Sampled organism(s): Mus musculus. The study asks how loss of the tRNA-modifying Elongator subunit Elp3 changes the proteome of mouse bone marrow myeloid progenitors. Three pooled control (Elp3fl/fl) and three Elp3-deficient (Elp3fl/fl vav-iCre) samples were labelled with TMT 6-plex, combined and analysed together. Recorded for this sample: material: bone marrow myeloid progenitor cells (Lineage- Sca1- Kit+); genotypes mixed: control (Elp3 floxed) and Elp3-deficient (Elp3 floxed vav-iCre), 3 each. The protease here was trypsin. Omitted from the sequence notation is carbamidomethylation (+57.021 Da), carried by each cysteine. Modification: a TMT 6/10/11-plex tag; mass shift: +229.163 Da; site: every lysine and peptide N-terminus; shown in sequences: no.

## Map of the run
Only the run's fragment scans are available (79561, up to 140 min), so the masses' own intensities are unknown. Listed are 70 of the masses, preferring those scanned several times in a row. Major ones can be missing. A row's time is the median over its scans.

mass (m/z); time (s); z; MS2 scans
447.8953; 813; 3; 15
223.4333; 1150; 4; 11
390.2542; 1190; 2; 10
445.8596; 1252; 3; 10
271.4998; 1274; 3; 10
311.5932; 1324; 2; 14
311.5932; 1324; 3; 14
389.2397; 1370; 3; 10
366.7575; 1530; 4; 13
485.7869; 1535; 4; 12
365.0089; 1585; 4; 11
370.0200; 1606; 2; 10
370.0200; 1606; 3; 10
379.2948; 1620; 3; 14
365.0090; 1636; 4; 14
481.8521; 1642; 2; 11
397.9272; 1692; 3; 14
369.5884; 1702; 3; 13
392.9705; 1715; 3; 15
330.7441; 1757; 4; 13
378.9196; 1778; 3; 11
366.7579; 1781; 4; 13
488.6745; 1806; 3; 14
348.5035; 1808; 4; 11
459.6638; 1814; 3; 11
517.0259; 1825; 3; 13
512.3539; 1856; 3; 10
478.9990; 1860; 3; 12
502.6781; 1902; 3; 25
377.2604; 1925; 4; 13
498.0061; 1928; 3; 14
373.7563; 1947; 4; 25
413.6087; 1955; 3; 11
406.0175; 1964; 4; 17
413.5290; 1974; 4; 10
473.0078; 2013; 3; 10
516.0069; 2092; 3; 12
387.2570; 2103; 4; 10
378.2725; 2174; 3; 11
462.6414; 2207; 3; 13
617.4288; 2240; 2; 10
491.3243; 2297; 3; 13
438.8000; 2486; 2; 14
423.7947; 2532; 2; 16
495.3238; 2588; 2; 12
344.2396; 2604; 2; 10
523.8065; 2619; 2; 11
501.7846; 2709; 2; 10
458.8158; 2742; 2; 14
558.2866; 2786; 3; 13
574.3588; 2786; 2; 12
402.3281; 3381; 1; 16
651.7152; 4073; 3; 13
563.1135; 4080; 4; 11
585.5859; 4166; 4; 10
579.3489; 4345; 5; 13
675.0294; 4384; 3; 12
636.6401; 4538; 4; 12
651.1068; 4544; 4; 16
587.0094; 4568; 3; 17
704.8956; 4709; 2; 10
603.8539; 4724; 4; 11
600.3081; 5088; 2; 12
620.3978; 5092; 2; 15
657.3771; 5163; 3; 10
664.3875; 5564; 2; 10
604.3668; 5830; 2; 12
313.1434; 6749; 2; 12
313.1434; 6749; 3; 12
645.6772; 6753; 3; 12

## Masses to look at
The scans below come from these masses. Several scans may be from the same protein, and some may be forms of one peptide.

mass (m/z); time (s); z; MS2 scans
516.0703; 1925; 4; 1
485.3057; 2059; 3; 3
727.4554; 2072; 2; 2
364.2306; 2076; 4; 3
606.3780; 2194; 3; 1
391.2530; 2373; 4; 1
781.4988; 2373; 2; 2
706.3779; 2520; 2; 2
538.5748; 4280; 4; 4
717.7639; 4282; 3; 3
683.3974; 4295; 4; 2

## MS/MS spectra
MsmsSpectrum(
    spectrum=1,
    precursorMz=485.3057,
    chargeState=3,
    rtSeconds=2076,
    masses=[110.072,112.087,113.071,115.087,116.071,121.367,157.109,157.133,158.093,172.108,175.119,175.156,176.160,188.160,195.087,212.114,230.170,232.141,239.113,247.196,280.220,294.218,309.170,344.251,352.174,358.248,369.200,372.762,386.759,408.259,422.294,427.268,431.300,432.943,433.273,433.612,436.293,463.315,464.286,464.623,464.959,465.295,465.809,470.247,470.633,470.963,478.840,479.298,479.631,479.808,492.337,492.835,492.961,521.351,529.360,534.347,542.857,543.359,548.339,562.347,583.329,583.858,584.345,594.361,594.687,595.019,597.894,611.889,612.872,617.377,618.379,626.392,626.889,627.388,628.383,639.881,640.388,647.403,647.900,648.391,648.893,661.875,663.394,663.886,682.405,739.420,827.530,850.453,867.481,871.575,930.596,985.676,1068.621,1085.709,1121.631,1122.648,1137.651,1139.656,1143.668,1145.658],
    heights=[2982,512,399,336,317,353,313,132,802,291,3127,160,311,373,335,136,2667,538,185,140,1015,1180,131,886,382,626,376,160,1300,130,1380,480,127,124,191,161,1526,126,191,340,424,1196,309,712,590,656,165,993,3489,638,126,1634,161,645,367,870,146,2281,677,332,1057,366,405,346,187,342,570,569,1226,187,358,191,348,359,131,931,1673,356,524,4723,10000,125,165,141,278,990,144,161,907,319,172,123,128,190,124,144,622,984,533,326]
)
Possible peptides:
#1 KQGVLTHGR: very strong
Peak assignments:
ion	m/z
immonium H	110.07
immonium R-NH3	112.09
y1-H2O	157.11
y1-NH3	158.09
y1	175.12
whole tag	230.17
y2	232.14
b1 2+	294.22
y3-NH3	352.17
b2 2+	358.25
y3	369.20
b3 2+	386.76
b4 2+	436.29
y4	470.25
precursor-H2O 3+	479.30
precursor-NH3 3+	479.63
b5 2+	492.84
b6 2+	543.36
y5	583.33
b7 2+	611.89
y6	682.41
y7	739.42
y8-NH3	850.45
y8	867.48
b4	871.58
b6	1085.71

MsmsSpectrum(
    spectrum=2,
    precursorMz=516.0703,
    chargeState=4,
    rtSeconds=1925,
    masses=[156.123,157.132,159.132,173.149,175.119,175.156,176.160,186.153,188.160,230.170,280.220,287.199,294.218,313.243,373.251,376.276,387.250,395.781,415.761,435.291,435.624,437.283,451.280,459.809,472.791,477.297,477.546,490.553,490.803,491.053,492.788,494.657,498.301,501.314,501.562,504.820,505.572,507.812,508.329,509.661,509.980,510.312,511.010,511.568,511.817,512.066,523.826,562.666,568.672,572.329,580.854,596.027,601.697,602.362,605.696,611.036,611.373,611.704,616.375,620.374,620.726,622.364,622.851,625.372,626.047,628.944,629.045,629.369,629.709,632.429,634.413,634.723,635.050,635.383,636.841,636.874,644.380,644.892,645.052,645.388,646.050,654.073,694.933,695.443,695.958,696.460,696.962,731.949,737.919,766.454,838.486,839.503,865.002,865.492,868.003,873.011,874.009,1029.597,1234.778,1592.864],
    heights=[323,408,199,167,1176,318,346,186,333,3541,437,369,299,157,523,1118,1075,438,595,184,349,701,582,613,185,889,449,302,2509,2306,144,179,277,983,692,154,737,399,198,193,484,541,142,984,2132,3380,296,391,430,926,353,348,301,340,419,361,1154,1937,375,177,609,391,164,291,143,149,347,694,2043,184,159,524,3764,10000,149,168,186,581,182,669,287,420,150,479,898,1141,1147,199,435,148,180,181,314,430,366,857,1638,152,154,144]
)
Possible peptides:
#1 KGEGAQNQGKK: very strong
Peak assignments:
ion	m/z
whole tag	230.17
b1 2+	294.22
y1	376.28
b3 2+	387.25
y3 2+	395.78
b4 2+	415.76
b5 2+	451.28
y4 2+	459.81
precursor-H2O 4+	511.57
precursor-NH3 4+	511.82
precursor-NH3 4+ isotope	512.07
b10 3+	562.67
b7 2+	572.33
y6 2+	580.85
y7 2+	616.38
y8 2+	644.89
y8 2+ isotope	645.39
y10 2+	737.92
b6	1029.60

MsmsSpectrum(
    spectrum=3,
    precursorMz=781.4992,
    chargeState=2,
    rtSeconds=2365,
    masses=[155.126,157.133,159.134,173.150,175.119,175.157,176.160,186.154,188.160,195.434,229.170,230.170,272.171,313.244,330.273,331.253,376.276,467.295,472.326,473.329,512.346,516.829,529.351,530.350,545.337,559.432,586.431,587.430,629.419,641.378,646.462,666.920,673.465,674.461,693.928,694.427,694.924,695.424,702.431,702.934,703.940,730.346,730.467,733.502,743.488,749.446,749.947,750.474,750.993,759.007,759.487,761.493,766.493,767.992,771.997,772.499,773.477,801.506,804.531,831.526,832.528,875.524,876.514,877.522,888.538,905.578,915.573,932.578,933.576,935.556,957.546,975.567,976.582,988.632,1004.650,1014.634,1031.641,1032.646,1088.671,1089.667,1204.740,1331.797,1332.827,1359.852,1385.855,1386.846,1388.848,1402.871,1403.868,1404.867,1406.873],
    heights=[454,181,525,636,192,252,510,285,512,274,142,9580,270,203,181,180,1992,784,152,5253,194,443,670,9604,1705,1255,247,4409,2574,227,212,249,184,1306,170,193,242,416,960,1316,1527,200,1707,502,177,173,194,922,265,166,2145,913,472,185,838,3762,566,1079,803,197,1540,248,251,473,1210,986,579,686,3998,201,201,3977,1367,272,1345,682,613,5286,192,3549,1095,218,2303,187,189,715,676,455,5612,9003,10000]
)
Possible peptides:
#1 KSSATVGPK: very strong
Peak assignments:
ion	m/z
whole tag	230.17
y1	376.28
b5 2+	467.30
y2	473.33
b6 2+	516.83
y3	530.35
b7 2+	545.34
a1	559.43
b1	587.43
y4	629.42
a2	646.46
b2	674.46
y5	730.47
a3	733.50
b3-H2O	743.49
b3	761.49
precursor-H2O 2+	772.50
y6	801.51
a4	804.53
b4	832.53
y7	888.54
a5	905.58
b5-H2O	915.57
b5	933.58
y8	975.57
a6	1004.65
b6-H2O	1014.63
b6	1032.65
b7	1089.67

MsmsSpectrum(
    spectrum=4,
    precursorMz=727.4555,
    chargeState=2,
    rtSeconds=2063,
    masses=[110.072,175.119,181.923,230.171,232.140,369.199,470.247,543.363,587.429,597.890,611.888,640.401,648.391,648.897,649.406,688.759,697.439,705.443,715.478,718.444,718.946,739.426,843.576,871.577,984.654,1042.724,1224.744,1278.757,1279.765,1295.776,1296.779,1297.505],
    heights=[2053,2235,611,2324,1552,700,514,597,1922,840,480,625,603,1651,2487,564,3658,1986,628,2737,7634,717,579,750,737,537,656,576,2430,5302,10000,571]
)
Same neutral mass as scan 1, in a different charge state and at about the same time. The peaks in common include that scan's b4, b6 2+, b7 2+, y1, y2, y3, y4 and y7.
Possible peptides:
#1 KQGVLTHGR: very strong
Peak assignments:
ion	m/z
immonium H	110.07
y1	175.12
whole tag	230.17
y2	232.14
y3	369.20
y4	470.25
b6 2+	543.36
b1	587.43
b7 2+	611.89
b8 2+	640.40
b2	715.48
precursor-H2O 2+	718.44
precursor-NH3 2+	718.95
y7	739.43
b4	871.58
b5	984.65

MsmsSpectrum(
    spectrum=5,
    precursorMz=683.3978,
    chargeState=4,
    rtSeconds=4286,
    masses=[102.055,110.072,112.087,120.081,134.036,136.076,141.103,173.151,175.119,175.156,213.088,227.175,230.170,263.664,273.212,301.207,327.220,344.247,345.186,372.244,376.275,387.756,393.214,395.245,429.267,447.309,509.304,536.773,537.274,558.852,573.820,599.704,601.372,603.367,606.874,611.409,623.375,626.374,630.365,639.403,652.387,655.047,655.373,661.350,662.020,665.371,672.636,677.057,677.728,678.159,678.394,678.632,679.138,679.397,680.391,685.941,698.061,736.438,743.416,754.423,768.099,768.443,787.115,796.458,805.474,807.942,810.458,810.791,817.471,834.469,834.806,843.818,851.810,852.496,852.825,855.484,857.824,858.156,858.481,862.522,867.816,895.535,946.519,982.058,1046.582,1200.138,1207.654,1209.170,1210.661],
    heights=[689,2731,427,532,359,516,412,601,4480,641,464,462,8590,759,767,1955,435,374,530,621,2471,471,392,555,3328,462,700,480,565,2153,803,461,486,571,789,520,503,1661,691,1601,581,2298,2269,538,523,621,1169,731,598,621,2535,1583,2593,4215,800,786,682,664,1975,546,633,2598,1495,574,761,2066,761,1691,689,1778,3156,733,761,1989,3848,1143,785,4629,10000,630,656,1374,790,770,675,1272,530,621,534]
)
Possible peptides:
#1 AAGPLESSGKEEITQLKER: very strong
Peak assignments:
ion	m/z
immonium E	102.06
immonium R-NH3	112.09
y1	175.12
whole tag	230.17
a1	273.21
b1	301.21
a2	344.25
b2	372.24
y4 2+	387.76
b3	429.27
y7 2+	558.85
a5	611.41
y8 2+	623.38
b5	639.40
y13 3+	655.05
precursor-NH3 4+	679.14
y14 3+	698.06
b11 2+	743.42
y16 3+	768.10
b6	768.44
y17 3+	787.12
b12 2+	807.94
y18 3+	810.79
b18 3+	852.83
b7	855.48
y13 2+	982.06
y14 2+	1046.58

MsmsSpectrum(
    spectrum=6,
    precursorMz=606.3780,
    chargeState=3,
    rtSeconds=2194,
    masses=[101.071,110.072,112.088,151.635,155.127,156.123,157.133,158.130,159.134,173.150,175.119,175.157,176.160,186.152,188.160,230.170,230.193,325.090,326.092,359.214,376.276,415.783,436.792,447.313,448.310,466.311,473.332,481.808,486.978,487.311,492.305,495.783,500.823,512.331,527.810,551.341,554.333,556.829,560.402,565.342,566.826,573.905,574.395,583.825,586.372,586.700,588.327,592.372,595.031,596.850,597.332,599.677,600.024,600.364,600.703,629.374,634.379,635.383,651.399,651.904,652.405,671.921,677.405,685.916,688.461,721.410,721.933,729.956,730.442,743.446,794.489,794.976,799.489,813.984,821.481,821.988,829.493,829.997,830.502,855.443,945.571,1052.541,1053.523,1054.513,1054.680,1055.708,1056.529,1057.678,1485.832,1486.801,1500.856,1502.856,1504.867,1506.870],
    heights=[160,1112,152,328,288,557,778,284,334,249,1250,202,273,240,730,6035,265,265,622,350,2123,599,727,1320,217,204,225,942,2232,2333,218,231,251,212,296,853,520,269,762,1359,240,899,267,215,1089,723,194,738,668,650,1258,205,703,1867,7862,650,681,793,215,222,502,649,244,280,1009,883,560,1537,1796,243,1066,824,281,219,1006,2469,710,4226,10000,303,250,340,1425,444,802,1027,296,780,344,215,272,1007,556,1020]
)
Possible peptides:
#1 EKRQEQIAK: very strong
Peak assignments:
ion	m/z
immonium Q	101.07
immonium R-NH3	112.09
whole tag	230.17
b1	359.21
y1	376.28
b3 2+	436.79
y2	447.31
y8 3+	486.98
y8 3+ isotope	487.31
b4-NH3 2+	492.31
b4 2+	500.82
y7 2+	551.34
b5-NH3 2+	556.83
y3	560.40
b5 2+	565.34
precursor-NH3 3+	600.70
b6 2+	629.37
b7-NH3 2+	677.41
b7 2+	685.92
y4	688.46
y8 2+	729.96
y5-H2O	799.49
y6	945.57

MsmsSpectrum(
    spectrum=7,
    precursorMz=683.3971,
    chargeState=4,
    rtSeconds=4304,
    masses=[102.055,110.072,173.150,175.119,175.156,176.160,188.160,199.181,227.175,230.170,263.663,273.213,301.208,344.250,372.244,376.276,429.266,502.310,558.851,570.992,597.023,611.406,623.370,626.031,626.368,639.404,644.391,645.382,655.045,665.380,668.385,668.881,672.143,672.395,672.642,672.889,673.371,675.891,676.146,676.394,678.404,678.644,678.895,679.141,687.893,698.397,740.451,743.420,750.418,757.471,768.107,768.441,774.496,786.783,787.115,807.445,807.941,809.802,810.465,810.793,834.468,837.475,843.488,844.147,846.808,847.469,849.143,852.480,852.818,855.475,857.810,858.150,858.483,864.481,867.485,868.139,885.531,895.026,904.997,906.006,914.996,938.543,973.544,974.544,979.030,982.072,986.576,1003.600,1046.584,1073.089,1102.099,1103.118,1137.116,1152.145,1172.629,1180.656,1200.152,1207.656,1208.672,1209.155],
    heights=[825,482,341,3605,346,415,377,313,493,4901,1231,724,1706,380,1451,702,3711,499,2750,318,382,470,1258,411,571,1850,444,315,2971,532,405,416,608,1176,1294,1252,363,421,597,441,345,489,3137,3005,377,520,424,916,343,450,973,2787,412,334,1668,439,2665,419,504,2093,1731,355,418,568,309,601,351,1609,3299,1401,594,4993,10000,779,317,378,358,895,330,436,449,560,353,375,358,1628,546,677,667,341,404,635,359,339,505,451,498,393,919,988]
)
Same precursor as scan 5 and at about the same time. Shared peaks include that scan's y7 2+, y8 2+, y13 2+, y13 3+, y14 2+, y16 3+, y17 3+ and y18 3+.
Possible peptides:
#1 AAGPLESSGKEEITQLKER: very strong
Peak assignments:
ion	m/z
immonium E	102.06
y1	175.12
whole tag	230.17
a1	273.21
b1	301.21
a2	344.25
b2	372.24
b3	429.27
y6 2+	502.31
y7 2+	558.85
y11 3+	597.02
a5	611.41
y8 2+	623.37
y12 3+	626.03
y12 3+ isotope	626.37
b5	639.40
y3-NH3	644.39
y13 3+	655.05
internal GKEE	673.37
b10 2+	678.90
precursor-NH3 4+	679.14
y9 2+	687.89
a6	740.45
b11 2+	743.42
y4-NH3	757.47
y16 3+	768.11
b6	768.44
y4	774.50
y17 3+	787.12
b12 2+	807.94
b17 3+	809.80
y18 3+	810.79
b7-H2O	837.48
b18 3+	852.82
b7	855.48
b13 2+	864.48
y5-NH3	885.53
y11 2+	895.03
b14-H2O 2+	906.01
b14 2+	915.00
y12 2+	938.54
y13-NH3 2+	973.54
b15 2+	979.03
y13 2+	982.07
y6-NH3	986.58
y6	1003.60
y14 2+	1046.58
y15 2+	1103.12

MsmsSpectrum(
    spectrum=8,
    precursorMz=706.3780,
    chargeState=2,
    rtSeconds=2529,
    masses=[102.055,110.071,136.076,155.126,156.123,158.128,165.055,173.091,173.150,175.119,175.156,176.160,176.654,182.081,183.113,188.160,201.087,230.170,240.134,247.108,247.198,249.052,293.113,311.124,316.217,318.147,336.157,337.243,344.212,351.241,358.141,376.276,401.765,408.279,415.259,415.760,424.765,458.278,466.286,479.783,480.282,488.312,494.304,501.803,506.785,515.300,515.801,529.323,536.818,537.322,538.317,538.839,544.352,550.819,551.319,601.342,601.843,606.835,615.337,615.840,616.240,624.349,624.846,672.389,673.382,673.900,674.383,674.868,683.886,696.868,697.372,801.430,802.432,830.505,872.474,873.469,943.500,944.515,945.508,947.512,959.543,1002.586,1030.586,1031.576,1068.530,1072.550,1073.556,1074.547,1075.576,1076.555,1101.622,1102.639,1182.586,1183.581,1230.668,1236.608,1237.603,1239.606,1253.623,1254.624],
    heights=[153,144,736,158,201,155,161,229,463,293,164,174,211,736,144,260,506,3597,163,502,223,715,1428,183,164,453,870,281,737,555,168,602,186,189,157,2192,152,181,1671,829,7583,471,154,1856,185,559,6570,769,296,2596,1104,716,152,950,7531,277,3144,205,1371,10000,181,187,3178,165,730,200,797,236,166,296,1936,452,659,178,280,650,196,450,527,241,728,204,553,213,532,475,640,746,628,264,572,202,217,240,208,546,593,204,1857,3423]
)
Possible peptides:
#1 NKEEAAEY: strong
Peak assignments:
ion	m/z
immonium E	102.06
immonium Y	136.08
internal EA-CO	173.09
y1	182.08
internal EA	201.09
whole tag	230.17
y2-H2O	293.11
y2	311.12
a1	316.22
b1	344.21
b4 2+	480.28
b5-H2O 2+	506.79
b5 2+	515.80
b6 2+	551.32
b7-H2O 2+	606.84
b7 2+	615.84
precursor-H2O 2+	697.37
b3	830.51
b4	959.54
b5	1030.59
y7	1068.53
b6	1101.62
b7	1230.67

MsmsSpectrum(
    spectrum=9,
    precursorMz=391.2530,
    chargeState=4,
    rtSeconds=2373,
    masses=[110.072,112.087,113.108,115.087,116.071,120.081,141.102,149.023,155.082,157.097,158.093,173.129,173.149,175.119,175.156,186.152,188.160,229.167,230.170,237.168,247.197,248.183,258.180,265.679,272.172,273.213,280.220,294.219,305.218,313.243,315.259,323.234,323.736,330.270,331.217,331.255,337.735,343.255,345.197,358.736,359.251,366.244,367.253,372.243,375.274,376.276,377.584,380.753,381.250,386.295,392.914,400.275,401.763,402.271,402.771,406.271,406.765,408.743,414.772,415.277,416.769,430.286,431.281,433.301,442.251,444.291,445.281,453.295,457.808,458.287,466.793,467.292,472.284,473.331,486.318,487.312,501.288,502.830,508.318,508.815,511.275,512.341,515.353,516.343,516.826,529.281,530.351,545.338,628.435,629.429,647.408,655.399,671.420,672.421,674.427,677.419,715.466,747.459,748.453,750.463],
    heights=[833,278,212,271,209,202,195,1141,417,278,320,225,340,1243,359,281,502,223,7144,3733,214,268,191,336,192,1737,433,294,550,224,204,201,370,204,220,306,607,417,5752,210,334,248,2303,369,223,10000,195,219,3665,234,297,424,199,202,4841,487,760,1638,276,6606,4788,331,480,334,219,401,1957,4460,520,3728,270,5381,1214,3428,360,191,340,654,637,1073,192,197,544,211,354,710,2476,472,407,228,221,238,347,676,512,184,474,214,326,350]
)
Same neutral mass as scan 3, at another charge and at about the same time. Recurring here: that scan's b5 2+, b6 2+, b7 2+, y1, y2 and y3.
Possible peptides:
#1 KSSATVGPK: very strong
Peak assignments:
ion	m/z
whole tag	230.17
y2 2+	237.17
y3 2+	265.68
b1 2+	294.22
b2 2+	337.74
y1-NH3	359.25
b3-H2O 2+	372.24
y1	376.28
b3 2+	381.25
b4 2+	416.77
b5-H2O 2+	458.29
b5 2+	467.29
y2	473.33
b6-NH3 2+	508.32
y3-H2O	512.34
b6 2+	516.83
y3	530.35
b7 2+	545.34

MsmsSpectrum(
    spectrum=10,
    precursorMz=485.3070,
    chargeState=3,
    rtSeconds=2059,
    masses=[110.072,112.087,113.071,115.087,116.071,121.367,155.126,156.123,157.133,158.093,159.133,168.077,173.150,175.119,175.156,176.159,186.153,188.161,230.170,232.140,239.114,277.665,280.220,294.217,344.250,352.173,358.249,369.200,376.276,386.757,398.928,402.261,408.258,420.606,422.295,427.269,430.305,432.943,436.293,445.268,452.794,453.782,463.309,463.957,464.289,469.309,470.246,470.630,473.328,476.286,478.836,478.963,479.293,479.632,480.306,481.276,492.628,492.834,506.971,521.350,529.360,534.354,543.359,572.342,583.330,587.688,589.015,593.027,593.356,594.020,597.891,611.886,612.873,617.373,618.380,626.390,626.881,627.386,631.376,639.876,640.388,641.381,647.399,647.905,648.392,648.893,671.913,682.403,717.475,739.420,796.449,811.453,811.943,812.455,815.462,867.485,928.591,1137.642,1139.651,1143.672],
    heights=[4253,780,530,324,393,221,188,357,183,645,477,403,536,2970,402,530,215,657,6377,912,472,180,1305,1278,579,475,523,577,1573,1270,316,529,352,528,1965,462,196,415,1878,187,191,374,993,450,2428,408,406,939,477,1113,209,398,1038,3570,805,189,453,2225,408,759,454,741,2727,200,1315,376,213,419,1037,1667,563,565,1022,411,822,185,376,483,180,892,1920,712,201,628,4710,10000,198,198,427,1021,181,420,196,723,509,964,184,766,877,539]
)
The same neutral mass as scan 4, at another charge and at about the same time. The peaks in common include scan 4's b6 2+, b7 2+, y1, y2, y3, y4 and y7.
Possible peptides:
#1 KQGVLTHGR: very strong
Peak assignments:
ion	m/z
immonium H	110.07
immonium R-NH3	112.09
y1-NH3	158.09
y1	175.12
whole tag	230.17
y2	232.14
b1 2+	294.22
y3-NH3	352.17
b2 2+	358.25
y3	369.20
b3 2+	386.76
b4 2+	436.29
y4	470.25
precursor-NH3 3+	479.63
b5 2+	492.83
b6-H2O 2+	534.35
b6 2+	543.36
y5	583.33
b7 2+	611.89
y6	682.40
y7	739.42
y8	867.49

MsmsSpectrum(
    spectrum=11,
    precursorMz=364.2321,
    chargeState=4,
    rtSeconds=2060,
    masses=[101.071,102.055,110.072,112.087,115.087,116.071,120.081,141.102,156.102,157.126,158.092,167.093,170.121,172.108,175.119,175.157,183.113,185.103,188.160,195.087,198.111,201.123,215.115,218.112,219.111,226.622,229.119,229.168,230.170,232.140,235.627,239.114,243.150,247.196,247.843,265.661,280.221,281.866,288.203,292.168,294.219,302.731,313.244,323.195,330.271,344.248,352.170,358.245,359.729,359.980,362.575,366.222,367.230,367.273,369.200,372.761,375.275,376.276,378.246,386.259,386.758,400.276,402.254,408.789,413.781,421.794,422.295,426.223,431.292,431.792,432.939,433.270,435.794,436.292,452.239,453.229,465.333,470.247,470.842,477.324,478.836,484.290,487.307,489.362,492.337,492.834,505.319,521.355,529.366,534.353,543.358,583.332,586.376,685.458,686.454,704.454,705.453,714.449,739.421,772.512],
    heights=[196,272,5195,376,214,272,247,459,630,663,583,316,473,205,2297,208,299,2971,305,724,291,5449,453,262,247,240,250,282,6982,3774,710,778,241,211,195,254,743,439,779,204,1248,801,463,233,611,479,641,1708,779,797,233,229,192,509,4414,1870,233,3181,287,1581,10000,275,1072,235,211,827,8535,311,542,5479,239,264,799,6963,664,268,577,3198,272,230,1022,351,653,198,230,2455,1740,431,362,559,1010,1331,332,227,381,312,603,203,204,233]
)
Same neutral mass as scan 10, in a different charge state and at about the same time. The peaks in common include that scan's b5 2+, b6 2+, y1, y2, y3, y4, y5 and y7.
Possible peptides:
#1 KQGVLTHGR: very strong
Peak assignments:
ion	m/z
immonium Q	101.07
immonium H	110.07
immonium R-NH3	112.09
y1-NH3	158.09
internal HG-CO	167.09
y1	175.12
y3 2+	185.10
internal HG	195.09
y2-NH3	215.12
y4-H2O 2+	226.62
whole tag	230.17
y2	232.14
y4 2+	235.63
internal TH	239.11
y5 2+	292.17
b1 2+	294.22
y3-NH3	352.17
b2 2+	358.25
precursor-H2O 4+	359.73
precursor-H2O 4+ isotope	359.98
y3	369.20
b3-NH3 2+	378.25
b3 2+	386.76
b4 2+	436.29
y4-H2O	452.24
y4	470.25
b5 2+	492.83
b6-H2O 2+	534.35
b6 2+	543.36
y5	583.33
y7	739.42
b3	772.51

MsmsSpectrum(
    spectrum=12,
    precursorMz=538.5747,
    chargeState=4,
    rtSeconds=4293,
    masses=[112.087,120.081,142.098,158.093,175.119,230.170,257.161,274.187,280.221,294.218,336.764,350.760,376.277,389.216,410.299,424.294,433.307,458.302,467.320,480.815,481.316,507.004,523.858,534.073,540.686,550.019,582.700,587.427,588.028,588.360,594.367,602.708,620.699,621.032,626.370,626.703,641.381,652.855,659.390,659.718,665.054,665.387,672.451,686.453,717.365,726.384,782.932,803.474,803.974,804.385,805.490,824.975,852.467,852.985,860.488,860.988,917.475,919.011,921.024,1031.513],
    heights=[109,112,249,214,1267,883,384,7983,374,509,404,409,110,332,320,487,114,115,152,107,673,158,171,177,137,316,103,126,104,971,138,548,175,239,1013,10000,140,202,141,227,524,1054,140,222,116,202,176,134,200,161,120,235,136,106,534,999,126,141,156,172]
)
Possible peptides:
#1 KLFNLSKEDDVR: very strong
Peak assignments:
ion	m/z
immonium R-NH3	112.09
immonium F	120.08
y1-NH3	158.09
y1	175.12
whole tag	230.17
y2-NH3	257.16
y2	274.19
b1 2+	294.22
b2 2+	350.76
y3	389.22
b3 2+	424.29
b4 2+	481.32
b7 3+	507.00
precursor-H2O 4+	534.07
b8 3+	550.02
b1	587.43
b9 3+	588.36
b10 3+	626.70
y9 2+	652.86
internal KEDD	717.37
y10 2+	726.38
y11 2+	782.93

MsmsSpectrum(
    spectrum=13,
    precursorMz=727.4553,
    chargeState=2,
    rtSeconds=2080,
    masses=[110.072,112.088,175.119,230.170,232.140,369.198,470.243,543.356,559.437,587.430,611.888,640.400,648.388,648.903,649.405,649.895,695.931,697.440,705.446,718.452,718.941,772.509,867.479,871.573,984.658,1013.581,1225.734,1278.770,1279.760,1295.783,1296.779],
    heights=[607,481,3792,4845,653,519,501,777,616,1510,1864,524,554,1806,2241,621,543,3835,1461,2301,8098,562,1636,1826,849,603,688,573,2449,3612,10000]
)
Same precursor as scan 4 and at about the same time. Shared peaks include scan 4's b5, b6 2+, b7 2+, b8 2+, y1, y2, y3 and y4.
Possible peptides:
#1 KQGVLTHGR: very strong
Peak assignments:
ion	m/z
immonium H	110.07
immonium R-NH3	112.09
y1	175.12
whole tag	230.17
y2	232.14
y3	369.20
y4	470.24
b6 2+	543.36
a1	559.44
b1	587.43
b7 2+	611.89
b8 2+	640.40
precursor-H2O 2+	718.45
precursor-NH3 2+	718.94
b3	772.51
y8	867.48
b4	871.57
b5	984.66

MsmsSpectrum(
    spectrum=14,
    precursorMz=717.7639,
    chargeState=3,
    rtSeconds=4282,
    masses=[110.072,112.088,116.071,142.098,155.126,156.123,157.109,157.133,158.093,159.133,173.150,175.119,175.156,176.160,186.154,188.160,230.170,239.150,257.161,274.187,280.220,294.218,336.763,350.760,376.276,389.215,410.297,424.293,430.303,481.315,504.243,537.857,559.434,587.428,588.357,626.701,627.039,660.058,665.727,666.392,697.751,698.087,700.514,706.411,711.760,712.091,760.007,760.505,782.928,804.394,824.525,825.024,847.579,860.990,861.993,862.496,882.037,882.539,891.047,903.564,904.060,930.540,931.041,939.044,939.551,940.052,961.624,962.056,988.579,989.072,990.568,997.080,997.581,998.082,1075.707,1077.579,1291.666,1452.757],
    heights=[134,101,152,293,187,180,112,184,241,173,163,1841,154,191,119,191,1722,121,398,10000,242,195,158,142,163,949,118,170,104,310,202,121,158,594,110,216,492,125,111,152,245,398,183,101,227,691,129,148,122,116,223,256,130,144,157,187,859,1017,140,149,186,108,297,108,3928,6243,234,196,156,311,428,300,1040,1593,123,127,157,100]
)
Same neutral mass as scan 12, in a different charge state and at about the same time. The peaks in common include that scan's b1 2+, b2 2+, b3 2+, b4 2+, y1, y2, y3 and y11 2+.
Possible peptides:
#1 KLFNLSKEDDVR: very strong
Peak assignments:
ion	m/z
immonium R-NH3	112.09
y1-H2O	157.11
y1-NH3	158.09
y1	175.12
whole tag	230.17
y2-NH3	257.16
y2	274.19
b1 2+	294.22
b2 2+	350.76
y3	389.22
b3 2+	424.29
b4 2+	481.32
y4	504.24
b5 2+	537.86
a1	559.43
b1	587.43
b2	700.51
precursor-H2O 3+	711.76
precursor-NH3 3+	712.09
b7 2+	760.01
b7 2+ isotope	760.51
y11 2+	782.93
b8 2+	824.53
b8 2+ isotope	825.02
b3	847.58
b9 2+	882.04
b9 2+ isotope	882.54
b10-H2O 2+	930.54
b10-NH3 2+	931.04
b10 2+	939.55
b10 2+ isotope	940.05
b4	961.62
y7	1077.58

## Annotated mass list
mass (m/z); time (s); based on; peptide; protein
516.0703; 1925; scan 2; KGEGAQNQGKK; Rrbp1
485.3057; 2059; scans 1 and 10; KQGVLTHGR; Rps6
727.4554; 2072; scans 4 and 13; KQGVLTHGR; Rps6
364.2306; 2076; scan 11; KQGVLTHGR; Rps6
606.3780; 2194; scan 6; EKRQEQIAK; Rps6
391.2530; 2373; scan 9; KSSATVGPK; H2ax
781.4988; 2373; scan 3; KSSATVGPK; H2ax
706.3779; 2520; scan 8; NKEEAAEY; Rps6
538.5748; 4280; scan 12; KLFNLSKEDDVR; Rps6
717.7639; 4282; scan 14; KLFNLSKEDDVR; Rps6
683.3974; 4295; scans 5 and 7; AAGPLESSGKEEITQLKER; Rrbp1

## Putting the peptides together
- Scans 1, 4, 6, 8, 10, 11, 12, 13 and 14: 4 peptides of Small ribosomal subunit protein eS6 (Rps6, P62754). These scans cover residues 64-72, 143-154, 202-209 and 222-230 of its 249 residues.
- Scans 2, 5 and 7: 2 peptides of Ribosome-binding protein 1 (Rrbp1, Q99PL5). These scans cover residues 210-220 and 1529-1547 of its 1605 residues.